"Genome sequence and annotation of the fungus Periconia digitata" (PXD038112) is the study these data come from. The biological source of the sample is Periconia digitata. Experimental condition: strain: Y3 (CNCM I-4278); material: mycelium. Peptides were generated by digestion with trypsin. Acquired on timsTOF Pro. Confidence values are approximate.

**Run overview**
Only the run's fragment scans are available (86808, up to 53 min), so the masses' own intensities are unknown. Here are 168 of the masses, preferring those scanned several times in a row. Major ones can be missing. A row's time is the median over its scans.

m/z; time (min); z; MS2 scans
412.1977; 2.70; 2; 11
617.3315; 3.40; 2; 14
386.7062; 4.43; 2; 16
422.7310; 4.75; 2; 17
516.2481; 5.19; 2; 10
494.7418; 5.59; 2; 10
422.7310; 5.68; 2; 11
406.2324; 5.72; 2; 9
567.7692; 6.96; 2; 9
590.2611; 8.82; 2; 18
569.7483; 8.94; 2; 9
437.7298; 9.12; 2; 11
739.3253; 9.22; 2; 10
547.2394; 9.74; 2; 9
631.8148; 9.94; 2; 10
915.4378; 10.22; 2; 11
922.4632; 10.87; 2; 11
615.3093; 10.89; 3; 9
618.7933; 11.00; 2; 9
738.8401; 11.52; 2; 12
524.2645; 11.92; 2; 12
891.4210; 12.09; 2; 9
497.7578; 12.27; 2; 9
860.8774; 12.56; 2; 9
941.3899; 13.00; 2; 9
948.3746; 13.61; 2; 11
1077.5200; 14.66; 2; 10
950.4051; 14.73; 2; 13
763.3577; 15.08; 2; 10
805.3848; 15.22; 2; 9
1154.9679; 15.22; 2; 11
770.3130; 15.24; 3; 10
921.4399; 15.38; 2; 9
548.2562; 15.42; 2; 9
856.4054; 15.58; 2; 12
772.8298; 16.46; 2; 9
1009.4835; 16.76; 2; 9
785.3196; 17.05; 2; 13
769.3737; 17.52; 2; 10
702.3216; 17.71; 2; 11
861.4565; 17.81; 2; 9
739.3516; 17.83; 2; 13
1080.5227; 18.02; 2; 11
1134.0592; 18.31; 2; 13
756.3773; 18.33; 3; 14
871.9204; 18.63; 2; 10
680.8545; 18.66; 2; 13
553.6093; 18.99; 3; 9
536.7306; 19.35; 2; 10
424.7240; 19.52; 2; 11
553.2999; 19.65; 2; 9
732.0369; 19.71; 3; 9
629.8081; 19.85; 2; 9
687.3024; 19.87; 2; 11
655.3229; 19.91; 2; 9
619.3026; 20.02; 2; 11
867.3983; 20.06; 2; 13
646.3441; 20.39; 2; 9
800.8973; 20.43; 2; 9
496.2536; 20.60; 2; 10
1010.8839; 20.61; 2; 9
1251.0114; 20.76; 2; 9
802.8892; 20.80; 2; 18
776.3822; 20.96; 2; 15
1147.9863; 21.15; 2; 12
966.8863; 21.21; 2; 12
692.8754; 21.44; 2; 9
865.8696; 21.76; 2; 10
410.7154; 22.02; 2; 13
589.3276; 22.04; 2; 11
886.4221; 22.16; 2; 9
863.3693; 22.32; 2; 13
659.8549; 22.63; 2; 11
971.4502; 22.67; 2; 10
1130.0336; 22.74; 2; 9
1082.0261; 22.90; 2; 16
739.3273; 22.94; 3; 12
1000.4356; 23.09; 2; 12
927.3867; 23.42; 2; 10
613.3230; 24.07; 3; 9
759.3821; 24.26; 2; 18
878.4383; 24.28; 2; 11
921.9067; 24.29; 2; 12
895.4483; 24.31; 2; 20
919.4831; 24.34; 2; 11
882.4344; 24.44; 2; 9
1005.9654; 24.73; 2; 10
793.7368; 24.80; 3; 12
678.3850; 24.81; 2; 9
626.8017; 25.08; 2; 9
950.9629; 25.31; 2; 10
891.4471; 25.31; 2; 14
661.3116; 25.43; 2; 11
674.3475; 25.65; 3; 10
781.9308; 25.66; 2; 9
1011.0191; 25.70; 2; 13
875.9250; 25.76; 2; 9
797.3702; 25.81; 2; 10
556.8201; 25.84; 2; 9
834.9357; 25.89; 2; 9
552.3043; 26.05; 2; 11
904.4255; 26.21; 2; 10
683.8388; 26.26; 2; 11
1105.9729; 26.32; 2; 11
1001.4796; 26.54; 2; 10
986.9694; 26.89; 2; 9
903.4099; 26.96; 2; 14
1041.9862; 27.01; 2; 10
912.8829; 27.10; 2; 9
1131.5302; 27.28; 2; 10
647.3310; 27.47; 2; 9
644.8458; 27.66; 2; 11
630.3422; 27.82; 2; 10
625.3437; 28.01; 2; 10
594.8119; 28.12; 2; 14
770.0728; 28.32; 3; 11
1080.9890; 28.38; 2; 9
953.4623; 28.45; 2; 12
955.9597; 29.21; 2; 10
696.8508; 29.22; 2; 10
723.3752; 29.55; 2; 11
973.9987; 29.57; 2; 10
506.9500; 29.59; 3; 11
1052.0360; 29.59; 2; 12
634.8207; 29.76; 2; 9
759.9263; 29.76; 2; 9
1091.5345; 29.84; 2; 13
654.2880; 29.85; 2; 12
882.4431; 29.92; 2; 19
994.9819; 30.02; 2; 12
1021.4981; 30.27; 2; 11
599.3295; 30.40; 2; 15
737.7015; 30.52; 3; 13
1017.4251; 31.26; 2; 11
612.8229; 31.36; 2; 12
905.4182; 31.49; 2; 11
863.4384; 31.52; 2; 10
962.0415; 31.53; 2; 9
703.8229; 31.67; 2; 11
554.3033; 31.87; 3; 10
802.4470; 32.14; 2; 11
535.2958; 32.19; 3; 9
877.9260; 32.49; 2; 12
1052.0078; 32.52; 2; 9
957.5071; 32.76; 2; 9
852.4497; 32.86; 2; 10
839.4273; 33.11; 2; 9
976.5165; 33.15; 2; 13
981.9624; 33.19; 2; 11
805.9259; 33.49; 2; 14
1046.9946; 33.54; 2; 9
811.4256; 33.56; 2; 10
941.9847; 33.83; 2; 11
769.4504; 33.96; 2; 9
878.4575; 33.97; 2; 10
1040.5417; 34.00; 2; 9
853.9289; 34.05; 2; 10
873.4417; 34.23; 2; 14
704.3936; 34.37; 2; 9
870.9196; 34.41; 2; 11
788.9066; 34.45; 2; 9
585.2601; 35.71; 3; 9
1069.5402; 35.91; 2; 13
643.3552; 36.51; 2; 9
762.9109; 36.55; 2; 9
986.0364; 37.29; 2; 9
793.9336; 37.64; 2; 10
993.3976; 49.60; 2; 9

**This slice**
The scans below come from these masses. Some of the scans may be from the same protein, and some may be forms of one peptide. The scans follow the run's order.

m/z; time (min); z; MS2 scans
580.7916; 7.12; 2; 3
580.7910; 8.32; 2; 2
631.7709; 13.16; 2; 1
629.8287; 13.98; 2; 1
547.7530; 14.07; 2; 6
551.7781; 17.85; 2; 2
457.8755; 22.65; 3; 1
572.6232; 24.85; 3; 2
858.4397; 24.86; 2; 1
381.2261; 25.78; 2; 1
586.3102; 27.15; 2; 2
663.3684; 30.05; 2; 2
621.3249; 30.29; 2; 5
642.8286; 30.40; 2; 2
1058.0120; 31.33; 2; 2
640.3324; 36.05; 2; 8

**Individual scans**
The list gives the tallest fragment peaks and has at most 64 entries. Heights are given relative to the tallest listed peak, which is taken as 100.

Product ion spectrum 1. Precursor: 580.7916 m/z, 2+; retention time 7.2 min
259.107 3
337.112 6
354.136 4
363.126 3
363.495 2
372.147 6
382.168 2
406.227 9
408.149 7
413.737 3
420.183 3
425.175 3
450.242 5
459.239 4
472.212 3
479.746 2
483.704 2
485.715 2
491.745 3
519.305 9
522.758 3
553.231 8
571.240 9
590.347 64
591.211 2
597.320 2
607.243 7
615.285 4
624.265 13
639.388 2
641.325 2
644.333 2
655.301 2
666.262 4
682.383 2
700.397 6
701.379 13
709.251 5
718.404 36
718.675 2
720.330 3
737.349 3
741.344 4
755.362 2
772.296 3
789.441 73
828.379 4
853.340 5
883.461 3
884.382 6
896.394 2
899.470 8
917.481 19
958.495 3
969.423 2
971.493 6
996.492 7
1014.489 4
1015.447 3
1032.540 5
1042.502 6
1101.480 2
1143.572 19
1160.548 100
Peak labels: {"406.227": "y4", "519.305": "y5", "590.347": "y6", "718.404": "y7", "789.441": "y8", "372.147": "b3", "571.240": "b5", "755.362": "b7", "700.397": "y7-H2O", "701.379": "y7-NH3", "354.136": "b3-H2O", "425.175": "b4-H2O", "553.231": "b5-H2O", "624.265": "b6-H2O", "737.349": "b7-H2O"}
Assignment: ENQAQAISTAK
Confidence: very strong
Protein: E2 ubiquitin-conjugating enzyme (PDIGIT_LOCUS1473, A0A9W4U3A7)

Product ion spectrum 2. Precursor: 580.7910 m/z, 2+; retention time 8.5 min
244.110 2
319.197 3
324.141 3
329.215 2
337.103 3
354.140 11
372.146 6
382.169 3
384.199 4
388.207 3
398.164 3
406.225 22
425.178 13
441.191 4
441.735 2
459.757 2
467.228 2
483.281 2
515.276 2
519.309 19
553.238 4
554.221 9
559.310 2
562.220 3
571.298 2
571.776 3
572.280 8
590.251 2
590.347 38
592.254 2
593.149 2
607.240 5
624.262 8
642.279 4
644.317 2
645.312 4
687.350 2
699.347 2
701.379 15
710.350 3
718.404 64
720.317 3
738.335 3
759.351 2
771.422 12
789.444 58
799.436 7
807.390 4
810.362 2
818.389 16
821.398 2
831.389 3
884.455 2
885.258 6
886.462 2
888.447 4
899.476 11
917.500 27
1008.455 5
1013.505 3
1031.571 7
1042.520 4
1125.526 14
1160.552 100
The same precursor as scan 1. Recurring here: scan 1's b3, y4, y5, y6, y7 and y8.
Peak labels: {"319.197": "y3", "406.225": "y4", "519.309": "y5", "590.347": "y6", "718.404": "y7", "789.444": "y8", "917.500": "y9", "372.146": "b3", "642.279": "b6", "701.379": "y7-NH3", "771.422": "y8-H2O", "899.476": "y9-H2O", "354.140": "b3-H2O", "425.178": "b4-H2O", "553.238": "b5-H2O", "554.221": "b5-NH3", "624.262": "b6-H2O", "738.335": "b7-NH3", "572.280": "prec-NH3++"}
Assignment: ENQAQAISTAK
Confidence: very strong
Protein: E2 ubiquitin-conjugating enzyme (PDIGIT_LOCUS1473, A0A9W4U3A7)

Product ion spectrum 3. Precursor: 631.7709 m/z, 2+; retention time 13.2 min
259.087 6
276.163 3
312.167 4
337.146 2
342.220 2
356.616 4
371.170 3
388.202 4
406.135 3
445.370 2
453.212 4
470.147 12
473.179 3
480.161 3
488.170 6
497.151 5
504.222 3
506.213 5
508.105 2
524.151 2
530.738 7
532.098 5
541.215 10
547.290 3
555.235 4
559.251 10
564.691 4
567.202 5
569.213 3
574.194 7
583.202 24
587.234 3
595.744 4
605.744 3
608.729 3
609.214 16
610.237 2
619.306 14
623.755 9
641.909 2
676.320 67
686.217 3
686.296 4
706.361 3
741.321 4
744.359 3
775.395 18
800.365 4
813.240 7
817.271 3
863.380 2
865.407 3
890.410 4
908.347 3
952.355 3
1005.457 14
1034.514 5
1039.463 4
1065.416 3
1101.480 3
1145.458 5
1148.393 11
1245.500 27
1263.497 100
Peak labels: {"276.163": "y2", "506.213": "y4", "619.306": "y5", "676.320": "y6", "775.395": "y7", "388.202": "y7++", "890.410": "y8", "488.170": "b4", "587.234": "b5", "470.147": "b4-H2O", "569.213": "b5-H2O"}
Assignment: EENDVGIDDTR
Confidence: very strong
Protein: Uncharacterized protein (PDIGIT_LOCUS6855, A0A9W4UF79)

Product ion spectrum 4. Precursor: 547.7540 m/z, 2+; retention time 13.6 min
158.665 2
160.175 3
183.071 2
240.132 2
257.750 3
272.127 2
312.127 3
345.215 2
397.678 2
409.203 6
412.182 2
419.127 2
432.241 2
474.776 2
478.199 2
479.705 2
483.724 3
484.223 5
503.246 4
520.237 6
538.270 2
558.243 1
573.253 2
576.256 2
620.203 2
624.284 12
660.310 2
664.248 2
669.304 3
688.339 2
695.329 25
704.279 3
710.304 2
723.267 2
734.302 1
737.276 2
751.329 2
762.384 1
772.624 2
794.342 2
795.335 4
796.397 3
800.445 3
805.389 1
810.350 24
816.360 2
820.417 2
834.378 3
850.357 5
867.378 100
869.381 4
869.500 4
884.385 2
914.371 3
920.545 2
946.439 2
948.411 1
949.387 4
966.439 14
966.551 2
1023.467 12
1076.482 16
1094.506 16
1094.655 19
Peak labels: {"409.203": "y3", "624.284": "y5", "695.329": "y6", "810.350": "y7", "867.378": "y8", "966.439": "y9", "483.724": "y9++", "1023.467": "y10", "558.243": "b7", "948.411": "b10", "520.237": "y4-NH3", "850.357": "y8-NH3", "816.360": "b9-NH3"}
Assignment: AGVGDASQFDK
Confidence: very strong
Protein: cAMP-dependent protein kinase (PDIGIT_LOCUS10762, A0A9W4UNU0)

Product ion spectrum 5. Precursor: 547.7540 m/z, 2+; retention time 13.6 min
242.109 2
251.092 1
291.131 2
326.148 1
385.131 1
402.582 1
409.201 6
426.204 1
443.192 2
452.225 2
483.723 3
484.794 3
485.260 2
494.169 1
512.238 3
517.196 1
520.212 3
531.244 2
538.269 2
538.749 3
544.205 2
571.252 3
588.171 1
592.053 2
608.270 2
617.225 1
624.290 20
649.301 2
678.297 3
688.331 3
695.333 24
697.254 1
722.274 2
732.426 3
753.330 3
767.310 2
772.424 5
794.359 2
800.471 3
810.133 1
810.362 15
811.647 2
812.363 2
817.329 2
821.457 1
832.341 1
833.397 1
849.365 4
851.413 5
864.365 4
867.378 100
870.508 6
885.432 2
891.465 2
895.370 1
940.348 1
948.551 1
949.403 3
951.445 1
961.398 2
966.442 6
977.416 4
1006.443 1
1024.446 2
Same precursor as scan 4 and at about the same time. Recurring here: that scan's y3, y5, y6, y7, y8, y9 and y9++.
Peak labels: {"409.201": "y3", "624.290": "y5", "695.333": "y6", "810.362": "y7", "867.378": "y8", "966.442": "y9", "483.723": "y9++", "512.238": "y10++", "678.297": "y6-NH3", "849.365": "y8-H2O", "949.403": "y9-NH3", "1006.443": "y10-NH3", "538.749": "prec-H2O++"}
Assignment: AGVGDASQFDK
Confidence: very strong
Protein: cAMP-dependent protein kinase (PDIGIT_LOCUS10762, A0A9W4UNU0)

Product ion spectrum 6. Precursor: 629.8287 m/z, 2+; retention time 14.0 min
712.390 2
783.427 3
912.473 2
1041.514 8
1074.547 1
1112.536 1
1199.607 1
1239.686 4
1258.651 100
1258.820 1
Peak labels: {"712.390": "b6", "783.427": "b7", "912.473": "b8", "1041.514": "b9", "1112.536": "b10", "1258.651": "prec"}
Assignment: RLELEAAEEAK
Confidence: strong
Protein: Uncharacterized protein (PDIGIT_LOCUS11472, A0A9W4XNF0)

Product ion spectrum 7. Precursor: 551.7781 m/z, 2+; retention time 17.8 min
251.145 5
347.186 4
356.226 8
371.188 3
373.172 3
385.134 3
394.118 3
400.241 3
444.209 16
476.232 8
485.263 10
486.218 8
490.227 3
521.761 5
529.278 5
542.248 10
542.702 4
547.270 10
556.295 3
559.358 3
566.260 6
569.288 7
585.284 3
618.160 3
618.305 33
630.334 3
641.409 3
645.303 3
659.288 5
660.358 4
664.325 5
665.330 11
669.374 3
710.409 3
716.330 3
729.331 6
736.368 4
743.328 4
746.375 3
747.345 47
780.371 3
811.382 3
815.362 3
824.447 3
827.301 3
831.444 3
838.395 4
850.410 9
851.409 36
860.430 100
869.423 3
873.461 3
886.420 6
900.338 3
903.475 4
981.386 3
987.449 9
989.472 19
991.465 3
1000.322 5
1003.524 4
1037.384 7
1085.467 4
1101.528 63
Peak labels: {"347.186": "y3", "476.232": "y4", "547.270": "y5", "618.305": "y6", "747.345": "y7", "860.430": "y8", "989.472": "y9", "485.263": "b4", "556.295": "b5", "729.331": "y7-H2O"}
Assignment: LELEAAEEAK
Confidence: very strong
Protein: Uncharacterized protein (PDIGIT_LOCUS11472, A0A9W4XNF0)

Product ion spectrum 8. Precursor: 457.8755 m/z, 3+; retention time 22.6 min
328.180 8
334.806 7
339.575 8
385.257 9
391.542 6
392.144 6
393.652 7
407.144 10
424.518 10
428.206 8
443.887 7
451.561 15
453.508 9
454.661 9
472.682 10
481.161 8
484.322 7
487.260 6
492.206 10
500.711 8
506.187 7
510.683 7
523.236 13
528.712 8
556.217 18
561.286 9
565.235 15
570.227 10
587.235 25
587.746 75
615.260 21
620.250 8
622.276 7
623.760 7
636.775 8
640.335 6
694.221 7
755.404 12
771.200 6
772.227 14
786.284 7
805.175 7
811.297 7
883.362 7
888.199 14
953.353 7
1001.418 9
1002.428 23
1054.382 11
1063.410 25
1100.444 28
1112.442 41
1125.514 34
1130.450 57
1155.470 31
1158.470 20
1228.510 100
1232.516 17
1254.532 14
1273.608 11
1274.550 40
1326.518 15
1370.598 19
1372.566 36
Peak labels: nothing assigned
Assignment: none found

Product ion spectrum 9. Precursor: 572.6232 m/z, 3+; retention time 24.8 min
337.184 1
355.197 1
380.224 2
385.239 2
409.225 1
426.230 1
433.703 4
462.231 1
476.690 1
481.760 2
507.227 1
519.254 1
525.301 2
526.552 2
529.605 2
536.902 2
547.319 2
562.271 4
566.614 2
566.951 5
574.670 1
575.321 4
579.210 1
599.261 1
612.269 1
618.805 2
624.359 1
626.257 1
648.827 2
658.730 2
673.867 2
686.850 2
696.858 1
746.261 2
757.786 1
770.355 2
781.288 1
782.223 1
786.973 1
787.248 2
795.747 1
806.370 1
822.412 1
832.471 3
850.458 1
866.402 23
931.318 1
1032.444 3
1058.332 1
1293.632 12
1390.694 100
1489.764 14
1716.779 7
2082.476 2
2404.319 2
Peak labels: {"866.402": "y7", "433.703": "y7++", "562.271": "y10++", "1293.632": "y12", "1390.694": "y13", "1489.764": "y14", "529.605": "y15+++", "850.458": "b9", "686.850": "y13-H2O++", "462.231": "b5-H2O", "566.614": "prec-H2O+++", "566.951": "prec-NH3+++", "426.230": "int(PGISA)", "525.301": "int(PGISAV)", "579.210": "int(PHDDN)"}
Assignment: EPVPGISAVPHDDNLR
Confidence: strong
Protein: E2 ubiquitin-conjugating enzyme (PDIGIT_LOCUS1473, A0A9W4U3A7)

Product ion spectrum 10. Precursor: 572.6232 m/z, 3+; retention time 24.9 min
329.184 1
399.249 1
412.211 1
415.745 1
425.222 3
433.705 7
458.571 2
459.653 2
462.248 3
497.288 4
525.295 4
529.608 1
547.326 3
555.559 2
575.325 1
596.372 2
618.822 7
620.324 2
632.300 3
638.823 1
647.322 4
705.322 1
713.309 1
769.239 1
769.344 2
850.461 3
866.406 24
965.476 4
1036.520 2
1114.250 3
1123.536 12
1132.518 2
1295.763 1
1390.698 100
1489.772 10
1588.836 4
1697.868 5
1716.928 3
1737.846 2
Same precursor as scan 9 and at about the same time. Shared peaks include that scan's b9, y7, y7++, y13, y14 and y15+++.
Peak labels: {"632.300": "y5", "769.344": "y6", "866.406": "y7", "433.705": "y7++", "965.476": "y8", "1036.520": "y9", "1123.536": "y10", "618.822": "y11++", "647.322": "y12++", "1390.698": "y13", "1489.772": "y14", "529.608": "y15+++", "850.461": "b9", "638.823": "y12-NH3++", "575.325": "b6-H2O"}
Assignment: EPVPGISAVPHDDNLR
Confidence: very strong
Protein: E2 ubiquitin-conjugating enzyme (PDIGIT_LOCUS1473, A0A9W4U3A7)

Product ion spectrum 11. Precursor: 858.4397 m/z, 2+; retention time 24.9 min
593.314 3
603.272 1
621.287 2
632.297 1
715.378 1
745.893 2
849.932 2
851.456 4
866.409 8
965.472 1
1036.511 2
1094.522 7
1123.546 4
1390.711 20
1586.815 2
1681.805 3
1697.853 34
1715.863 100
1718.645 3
The same neutral mass as scan 10, in a different charge state and at about the same time. Recurring here: that scan's y5, y7, y8, y9, y10 and y13.
Peak labels: {"632.297": "y5", "866.409": "y7", "965.472": "y8", "1036.511": "y9", "1123.546": "y10", "1390.711": "y13", "1586.815": "y15", "849.932": "prec-NH3++", "1715.863": "prec"}
Assignment: EPVPGISAVPHDDNLR
Confidence: strong
Protein: E2 ubiquitin-conjugating enzyme (PDIGIT_LOCUS1473, A0A9W4U3A7)

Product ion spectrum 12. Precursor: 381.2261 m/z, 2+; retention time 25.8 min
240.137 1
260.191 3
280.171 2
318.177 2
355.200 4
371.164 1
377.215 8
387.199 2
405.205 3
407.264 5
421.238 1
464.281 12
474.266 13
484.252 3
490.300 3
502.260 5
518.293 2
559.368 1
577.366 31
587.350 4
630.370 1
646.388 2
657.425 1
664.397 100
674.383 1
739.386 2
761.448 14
Peak labels: {"260.191": "y2", "407.264": "y3", "464.281": "y4", "577.366": "y5", "664.397": "y6", "355.200": "b4", "502.260": "b5", "646.388": "y6-H2O", "484.252": "b5-H2O", "474.266": "a5", "761.448": "prec", "318.177": "int(LGF)"}
Assignment: PSLGFLK
Confidence: very strong
Protein: cAMP-dependent protein kinase (PDIGIT_LOCUS10762, A0A9W4UNU0)

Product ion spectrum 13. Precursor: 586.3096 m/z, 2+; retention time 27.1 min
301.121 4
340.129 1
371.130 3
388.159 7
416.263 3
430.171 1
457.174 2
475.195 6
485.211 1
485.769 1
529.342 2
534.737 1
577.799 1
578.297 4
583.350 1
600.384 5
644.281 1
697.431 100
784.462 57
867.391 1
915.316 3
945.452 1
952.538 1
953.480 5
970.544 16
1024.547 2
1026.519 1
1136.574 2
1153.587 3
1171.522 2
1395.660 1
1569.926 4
Peak labels: {"416.263": "y3", "529.342": "y4", "600.384": "y5", "697.431": "y6", "784.462": "y7", "970.544": "y8", "485.769": "y8++", "388.159": "b3", "475.195": "b4", "583.350": "y5-NH3", "952.538": "y8-H2O", "371.130": "b3-NH3", "457.174": "b4-H2O", "867.391": "b8-NH3", "577.799": "prec-NH3++", "485.211": "int(NWSP)"}
Assignment: SNWSPALQIR
Confidence: very strong
Protein: E2 ubiquitin-conjugating enzyme (PDIGIT_LOCUS1473, A0A9W4U3A7)

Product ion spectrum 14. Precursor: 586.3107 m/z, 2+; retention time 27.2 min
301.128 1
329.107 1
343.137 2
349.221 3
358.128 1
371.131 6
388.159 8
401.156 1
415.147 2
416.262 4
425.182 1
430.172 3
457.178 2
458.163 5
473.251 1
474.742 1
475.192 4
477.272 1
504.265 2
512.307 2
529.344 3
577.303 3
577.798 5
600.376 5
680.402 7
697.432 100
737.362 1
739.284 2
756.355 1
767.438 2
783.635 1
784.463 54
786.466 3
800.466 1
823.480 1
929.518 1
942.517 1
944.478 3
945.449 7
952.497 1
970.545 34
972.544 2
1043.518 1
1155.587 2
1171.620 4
The same precursor as scan 13 and at about the same time. Recurring here: that scan's b3, b4, y3, y4, y5, y6, y7 and y8.
Peak labels: {"416.262": "y3", "529.344": "y4", "600.376": "y5", "697.432": "y6", "349.221": "y6++", "784.463": "y7", "970.545": "y8", "388.159": "b3", "475.192": "b4", "756.355": "b7", "680.402": "y6-NH3", "767.438": "y7-NH3", "371.131": "b3-NH3", "457.178": "b4-H2O", "458.163": "b4-NH3", "577.303": "prec-H2O++", "577.798": "prec-NH3++", "1171.620": "prec", "301.128": "int(NW)"}
Assignment: SNWSPALQIR
Confidence: very strong
Protein: E2 ubiquitin-conjugating enzyme (PDIGIT_LOCUS1473, A0A9W4U3A7)

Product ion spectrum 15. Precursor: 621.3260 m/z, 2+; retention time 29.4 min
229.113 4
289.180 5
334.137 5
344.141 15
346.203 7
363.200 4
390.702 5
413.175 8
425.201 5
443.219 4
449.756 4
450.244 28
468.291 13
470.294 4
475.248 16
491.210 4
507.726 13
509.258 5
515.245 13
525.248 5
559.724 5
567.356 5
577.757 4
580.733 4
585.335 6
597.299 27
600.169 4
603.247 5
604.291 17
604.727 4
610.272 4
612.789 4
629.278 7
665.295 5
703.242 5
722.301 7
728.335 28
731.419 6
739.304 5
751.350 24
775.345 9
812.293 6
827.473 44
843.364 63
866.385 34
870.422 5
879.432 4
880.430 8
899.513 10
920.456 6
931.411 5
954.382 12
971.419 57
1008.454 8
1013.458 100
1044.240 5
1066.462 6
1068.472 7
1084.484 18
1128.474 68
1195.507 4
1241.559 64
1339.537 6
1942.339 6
Peak labels: {"468.291": "y4", "567.356": "y5", "827.473": "y7", "449.756": "y8++", "229.113": "b2", "344.141": "b3"}
Assignment: DIDAPYVPPVR
Confidence: strong
Protein: cAMP-dependent protein kinase (PDIGIT_LOCUS10762, A0A9W4UNU0)

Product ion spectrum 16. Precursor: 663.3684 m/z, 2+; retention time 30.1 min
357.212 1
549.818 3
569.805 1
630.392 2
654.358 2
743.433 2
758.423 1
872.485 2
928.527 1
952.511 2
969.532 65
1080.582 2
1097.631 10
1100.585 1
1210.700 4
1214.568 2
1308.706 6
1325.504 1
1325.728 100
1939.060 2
Peak labels: {"743.433": "y6", "872.485": "y7", "969.532": "y8", "1097.631": "y9", "1210.700": "y10", "357.212": "b3", "952.511": "y8-NH3", "654.358": "prec-H2O++"}
Assignment: DLKPENLLLDR
Confidence: strong
Protein: cAMP-dependent protein kinase (PDIGIT_LOCUS10762, A0A9W4UNU0)

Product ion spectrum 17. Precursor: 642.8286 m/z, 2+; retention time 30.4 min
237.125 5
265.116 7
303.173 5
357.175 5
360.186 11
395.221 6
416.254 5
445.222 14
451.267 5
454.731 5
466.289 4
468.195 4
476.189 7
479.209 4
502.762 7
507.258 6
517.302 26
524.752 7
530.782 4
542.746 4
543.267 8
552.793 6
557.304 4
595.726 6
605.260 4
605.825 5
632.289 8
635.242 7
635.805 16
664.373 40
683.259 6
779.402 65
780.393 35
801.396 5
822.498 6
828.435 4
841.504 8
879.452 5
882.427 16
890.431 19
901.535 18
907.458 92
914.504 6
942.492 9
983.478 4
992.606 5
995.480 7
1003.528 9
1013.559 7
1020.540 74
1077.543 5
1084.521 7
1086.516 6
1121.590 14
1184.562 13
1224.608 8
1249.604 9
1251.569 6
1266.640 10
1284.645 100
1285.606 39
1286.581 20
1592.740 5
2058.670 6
Peak labels: {"303.173": "y2", "416.254": "y3", "517.302": "y4", "664.373": "y5", "779.402": "y6", "907.458": "y7", "1020.540": "y8", "1121.590": "y9", "265.116": "b2", "890.431": "y7-NH3", "445.222": "y7-H2O++", "1003.528": "y8-NH3", "552.793": "y9-NH3++", "360.186": "b3-H2O", "237.125": "a2", "1284.645": "prec", "357.175": "int(LQD)"}
Assignment: YTLQDFTIQR
Confidence: very strong
Protein: cAMP-dependent protein kinase (PDIGIT_LOCUS10762, A0A9W4UNU0)

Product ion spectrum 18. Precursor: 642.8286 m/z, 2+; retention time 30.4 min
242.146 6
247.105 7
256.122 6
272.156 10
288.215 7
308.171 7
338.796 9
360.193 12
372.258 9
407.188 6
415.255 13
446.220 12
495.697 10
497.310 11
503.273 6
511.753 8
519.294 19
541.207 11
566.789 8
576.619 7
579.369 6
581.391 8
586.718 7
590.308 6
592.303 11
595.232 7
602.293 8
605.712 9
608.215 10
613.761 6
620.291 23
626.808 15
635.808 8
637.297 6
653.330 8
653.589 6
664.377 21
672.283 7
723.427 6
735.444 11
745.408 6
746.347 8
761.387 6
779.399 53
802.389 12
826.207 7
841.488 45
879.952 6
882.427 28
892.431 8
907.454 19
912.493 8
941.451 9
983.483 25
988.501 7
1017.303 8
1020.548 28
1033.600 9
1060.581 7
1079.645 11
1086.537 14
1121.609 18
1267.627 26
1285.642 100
The same precursor as scan 17 and at about the same time. The peaks in common include scan 17's y5, y6, y7, y8 and y9.
Peak labels: {"664.377": "y5", "779.399": "y6", "907.454": "y7", "1020.548": "y8", "1121.609": "y9", "761.387": "y6-H2O", "247.105": "b2-H2O", "360.193": "b3-H2O"}
Assignment: YTLQDFTIQR
Confidence: very strong
Protein: cAMP-dependent protein kinase (PDIGIT_LOCUS10762, A0A9W4UNU0)

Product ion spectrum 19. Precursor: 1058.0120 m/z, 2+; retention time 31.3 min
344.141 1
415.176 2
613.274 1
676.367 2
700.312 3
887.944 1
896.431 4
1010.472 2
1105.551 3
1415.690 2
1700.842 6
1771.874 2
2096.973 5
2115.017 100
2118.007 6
Peak labels: {"676.367": "y6", "1105.551": "y11", "1415.690": "y14", "1700.842": "y17", "1771.874": "y18", "344.141": "b3", "415.176": "b4", "613.274": "b6", "700.312": "b7", "896.431": "b9", "1010.472": "b10", "2115.017": "prec"}
Assignment: DLDAPTSPVNPSSASPFSPTK
Confidence: strong
Protein: cAMP-dependent protein kinase (PDIGIT_LOCUS10762, A0A9W4UNU0)

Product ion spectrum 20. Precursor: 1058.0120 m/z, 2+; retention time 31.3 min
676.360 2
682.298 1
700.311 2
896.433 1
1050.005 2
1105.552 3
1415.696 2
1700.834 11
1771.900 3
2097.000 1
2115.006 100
The same precursor as scan 19 and at about the same time. Recurring here: that scan's b7, b9, y6, y11, y14, y17 and y18.
Peak labels: {"676.360": "y6", "1105.552": "y11", "1415.696": "y14", "1700.834": "y17", "1771.900": "y18", "700.311": "b7", "896.433": "b9", "682.298": "b7-H2O", "2115.006": "prec"}
Assignment: DLDAPTSPVNPSSASPFSPTK
Confidence: strong
Protein: cAMP-dependent protein kinase (PDIGIT_LOCUS10762, A0A9W4UNU0)

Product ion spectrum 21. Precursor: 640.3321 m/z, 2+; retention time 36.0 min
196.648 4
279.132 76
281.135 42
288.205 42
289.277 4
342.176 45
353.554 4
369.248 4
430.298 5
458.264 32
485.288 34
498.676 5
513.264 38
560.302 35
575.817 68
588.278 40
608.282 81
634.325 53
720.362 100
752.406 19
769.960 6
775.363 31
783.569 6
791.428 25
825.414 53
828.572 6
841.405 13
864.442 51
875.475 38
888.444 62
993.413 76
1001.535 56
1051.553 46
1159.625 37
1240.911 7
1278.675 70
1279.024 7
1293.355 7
Peak labels: nothing assigned
Assignment: none found

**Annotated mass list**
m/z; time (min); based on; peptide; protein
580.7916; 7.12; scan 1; ENQAQAISTAK; E2 ubiquitin-conjugating enzyme (A0A9W4U3A7)
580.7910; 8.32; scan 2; ENQAQAISTAK; E2 ubiquitin-conjugating enzyme (A0A9W4U3A7)
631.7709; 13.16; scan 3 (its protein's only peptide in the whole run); EENDVGIDDTR; Uncharacterized protein (A0A9W4UF79) (rests on one peptide)
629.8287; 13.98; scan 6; RLELEAAEEAK; Uncharacterized protein (A0A9W4XNF0)
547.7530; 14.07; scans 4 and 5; AGVGDASQFDK; cAMP-dependent protein kinase (A0A9W4UNU0)
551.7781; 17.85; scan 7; LELEAAEEAK; Uncharacterized protein (A0A9W4XNF0)
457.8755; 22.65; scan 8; unlabelled; -
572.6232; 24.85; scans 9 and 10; EPVPGISAVPHDDNLR; E2 ubiquitin-conjugating enzyme (A0A9W4U3A7)
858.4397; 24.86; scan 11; EPVPGISAVPHDDNLR; E2 ubiquitin-conjugating enzyme (A0A9W4U3A7)
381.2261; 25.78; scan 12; PSLGFLK; cAMP-dependent protein kinase (A0A9W4UNU0)
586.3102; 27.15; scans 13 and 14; SNWSPALQIR; E2 ubiquitin-conjugating enzyme (A0A9W4U3A7)
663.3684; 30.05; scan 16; DLKPENLLLDR; cAMP-dependent protein kinase (A0A9W4UNU0)
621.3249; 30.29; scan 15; DIDAPYVPPVR; cAMP-dependent protein kinase (A0A9W4UNU0)
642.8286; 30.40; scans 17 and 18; YTLQDFTIQR; cAMP-dependent protein kinase (A0A9W4UNU0)
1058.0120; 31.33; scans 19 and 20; DLDAPTSPVNPSSASPFSPTK; cAMP-dependent protein kinase (A0A9W4UNU0)
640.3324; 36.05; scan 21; unlabelled; -

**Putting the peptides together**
- Scans 1, 2, 9, 10, 11, 13 and 14: 3 peptides of E2 ubiquitin-conjugating enzyme (PDIGIT_LOCUS1473, A0A9W4U3A7). These scans cover residues 18-33, 93-102 and 131-141 of its 153 residues.
- Scans 4, 5, 12, 15, 16, 17, 18, 19 and 20: 6 peptides of cAMP-dependent protein kinase (PDIGIT_LOCUS10762, A0A9W4UNU0). These scans cover residues 2-8, 19-39, 155-164, 283-293 and 427-448 of its 471 residues.
- Scans 6 and 7: 2 peptides of Uncharacterized protein (PDIGIT_LOCUS11472, A0A9W4XNF0). These scans cover residues 107-117 of its 140 residues.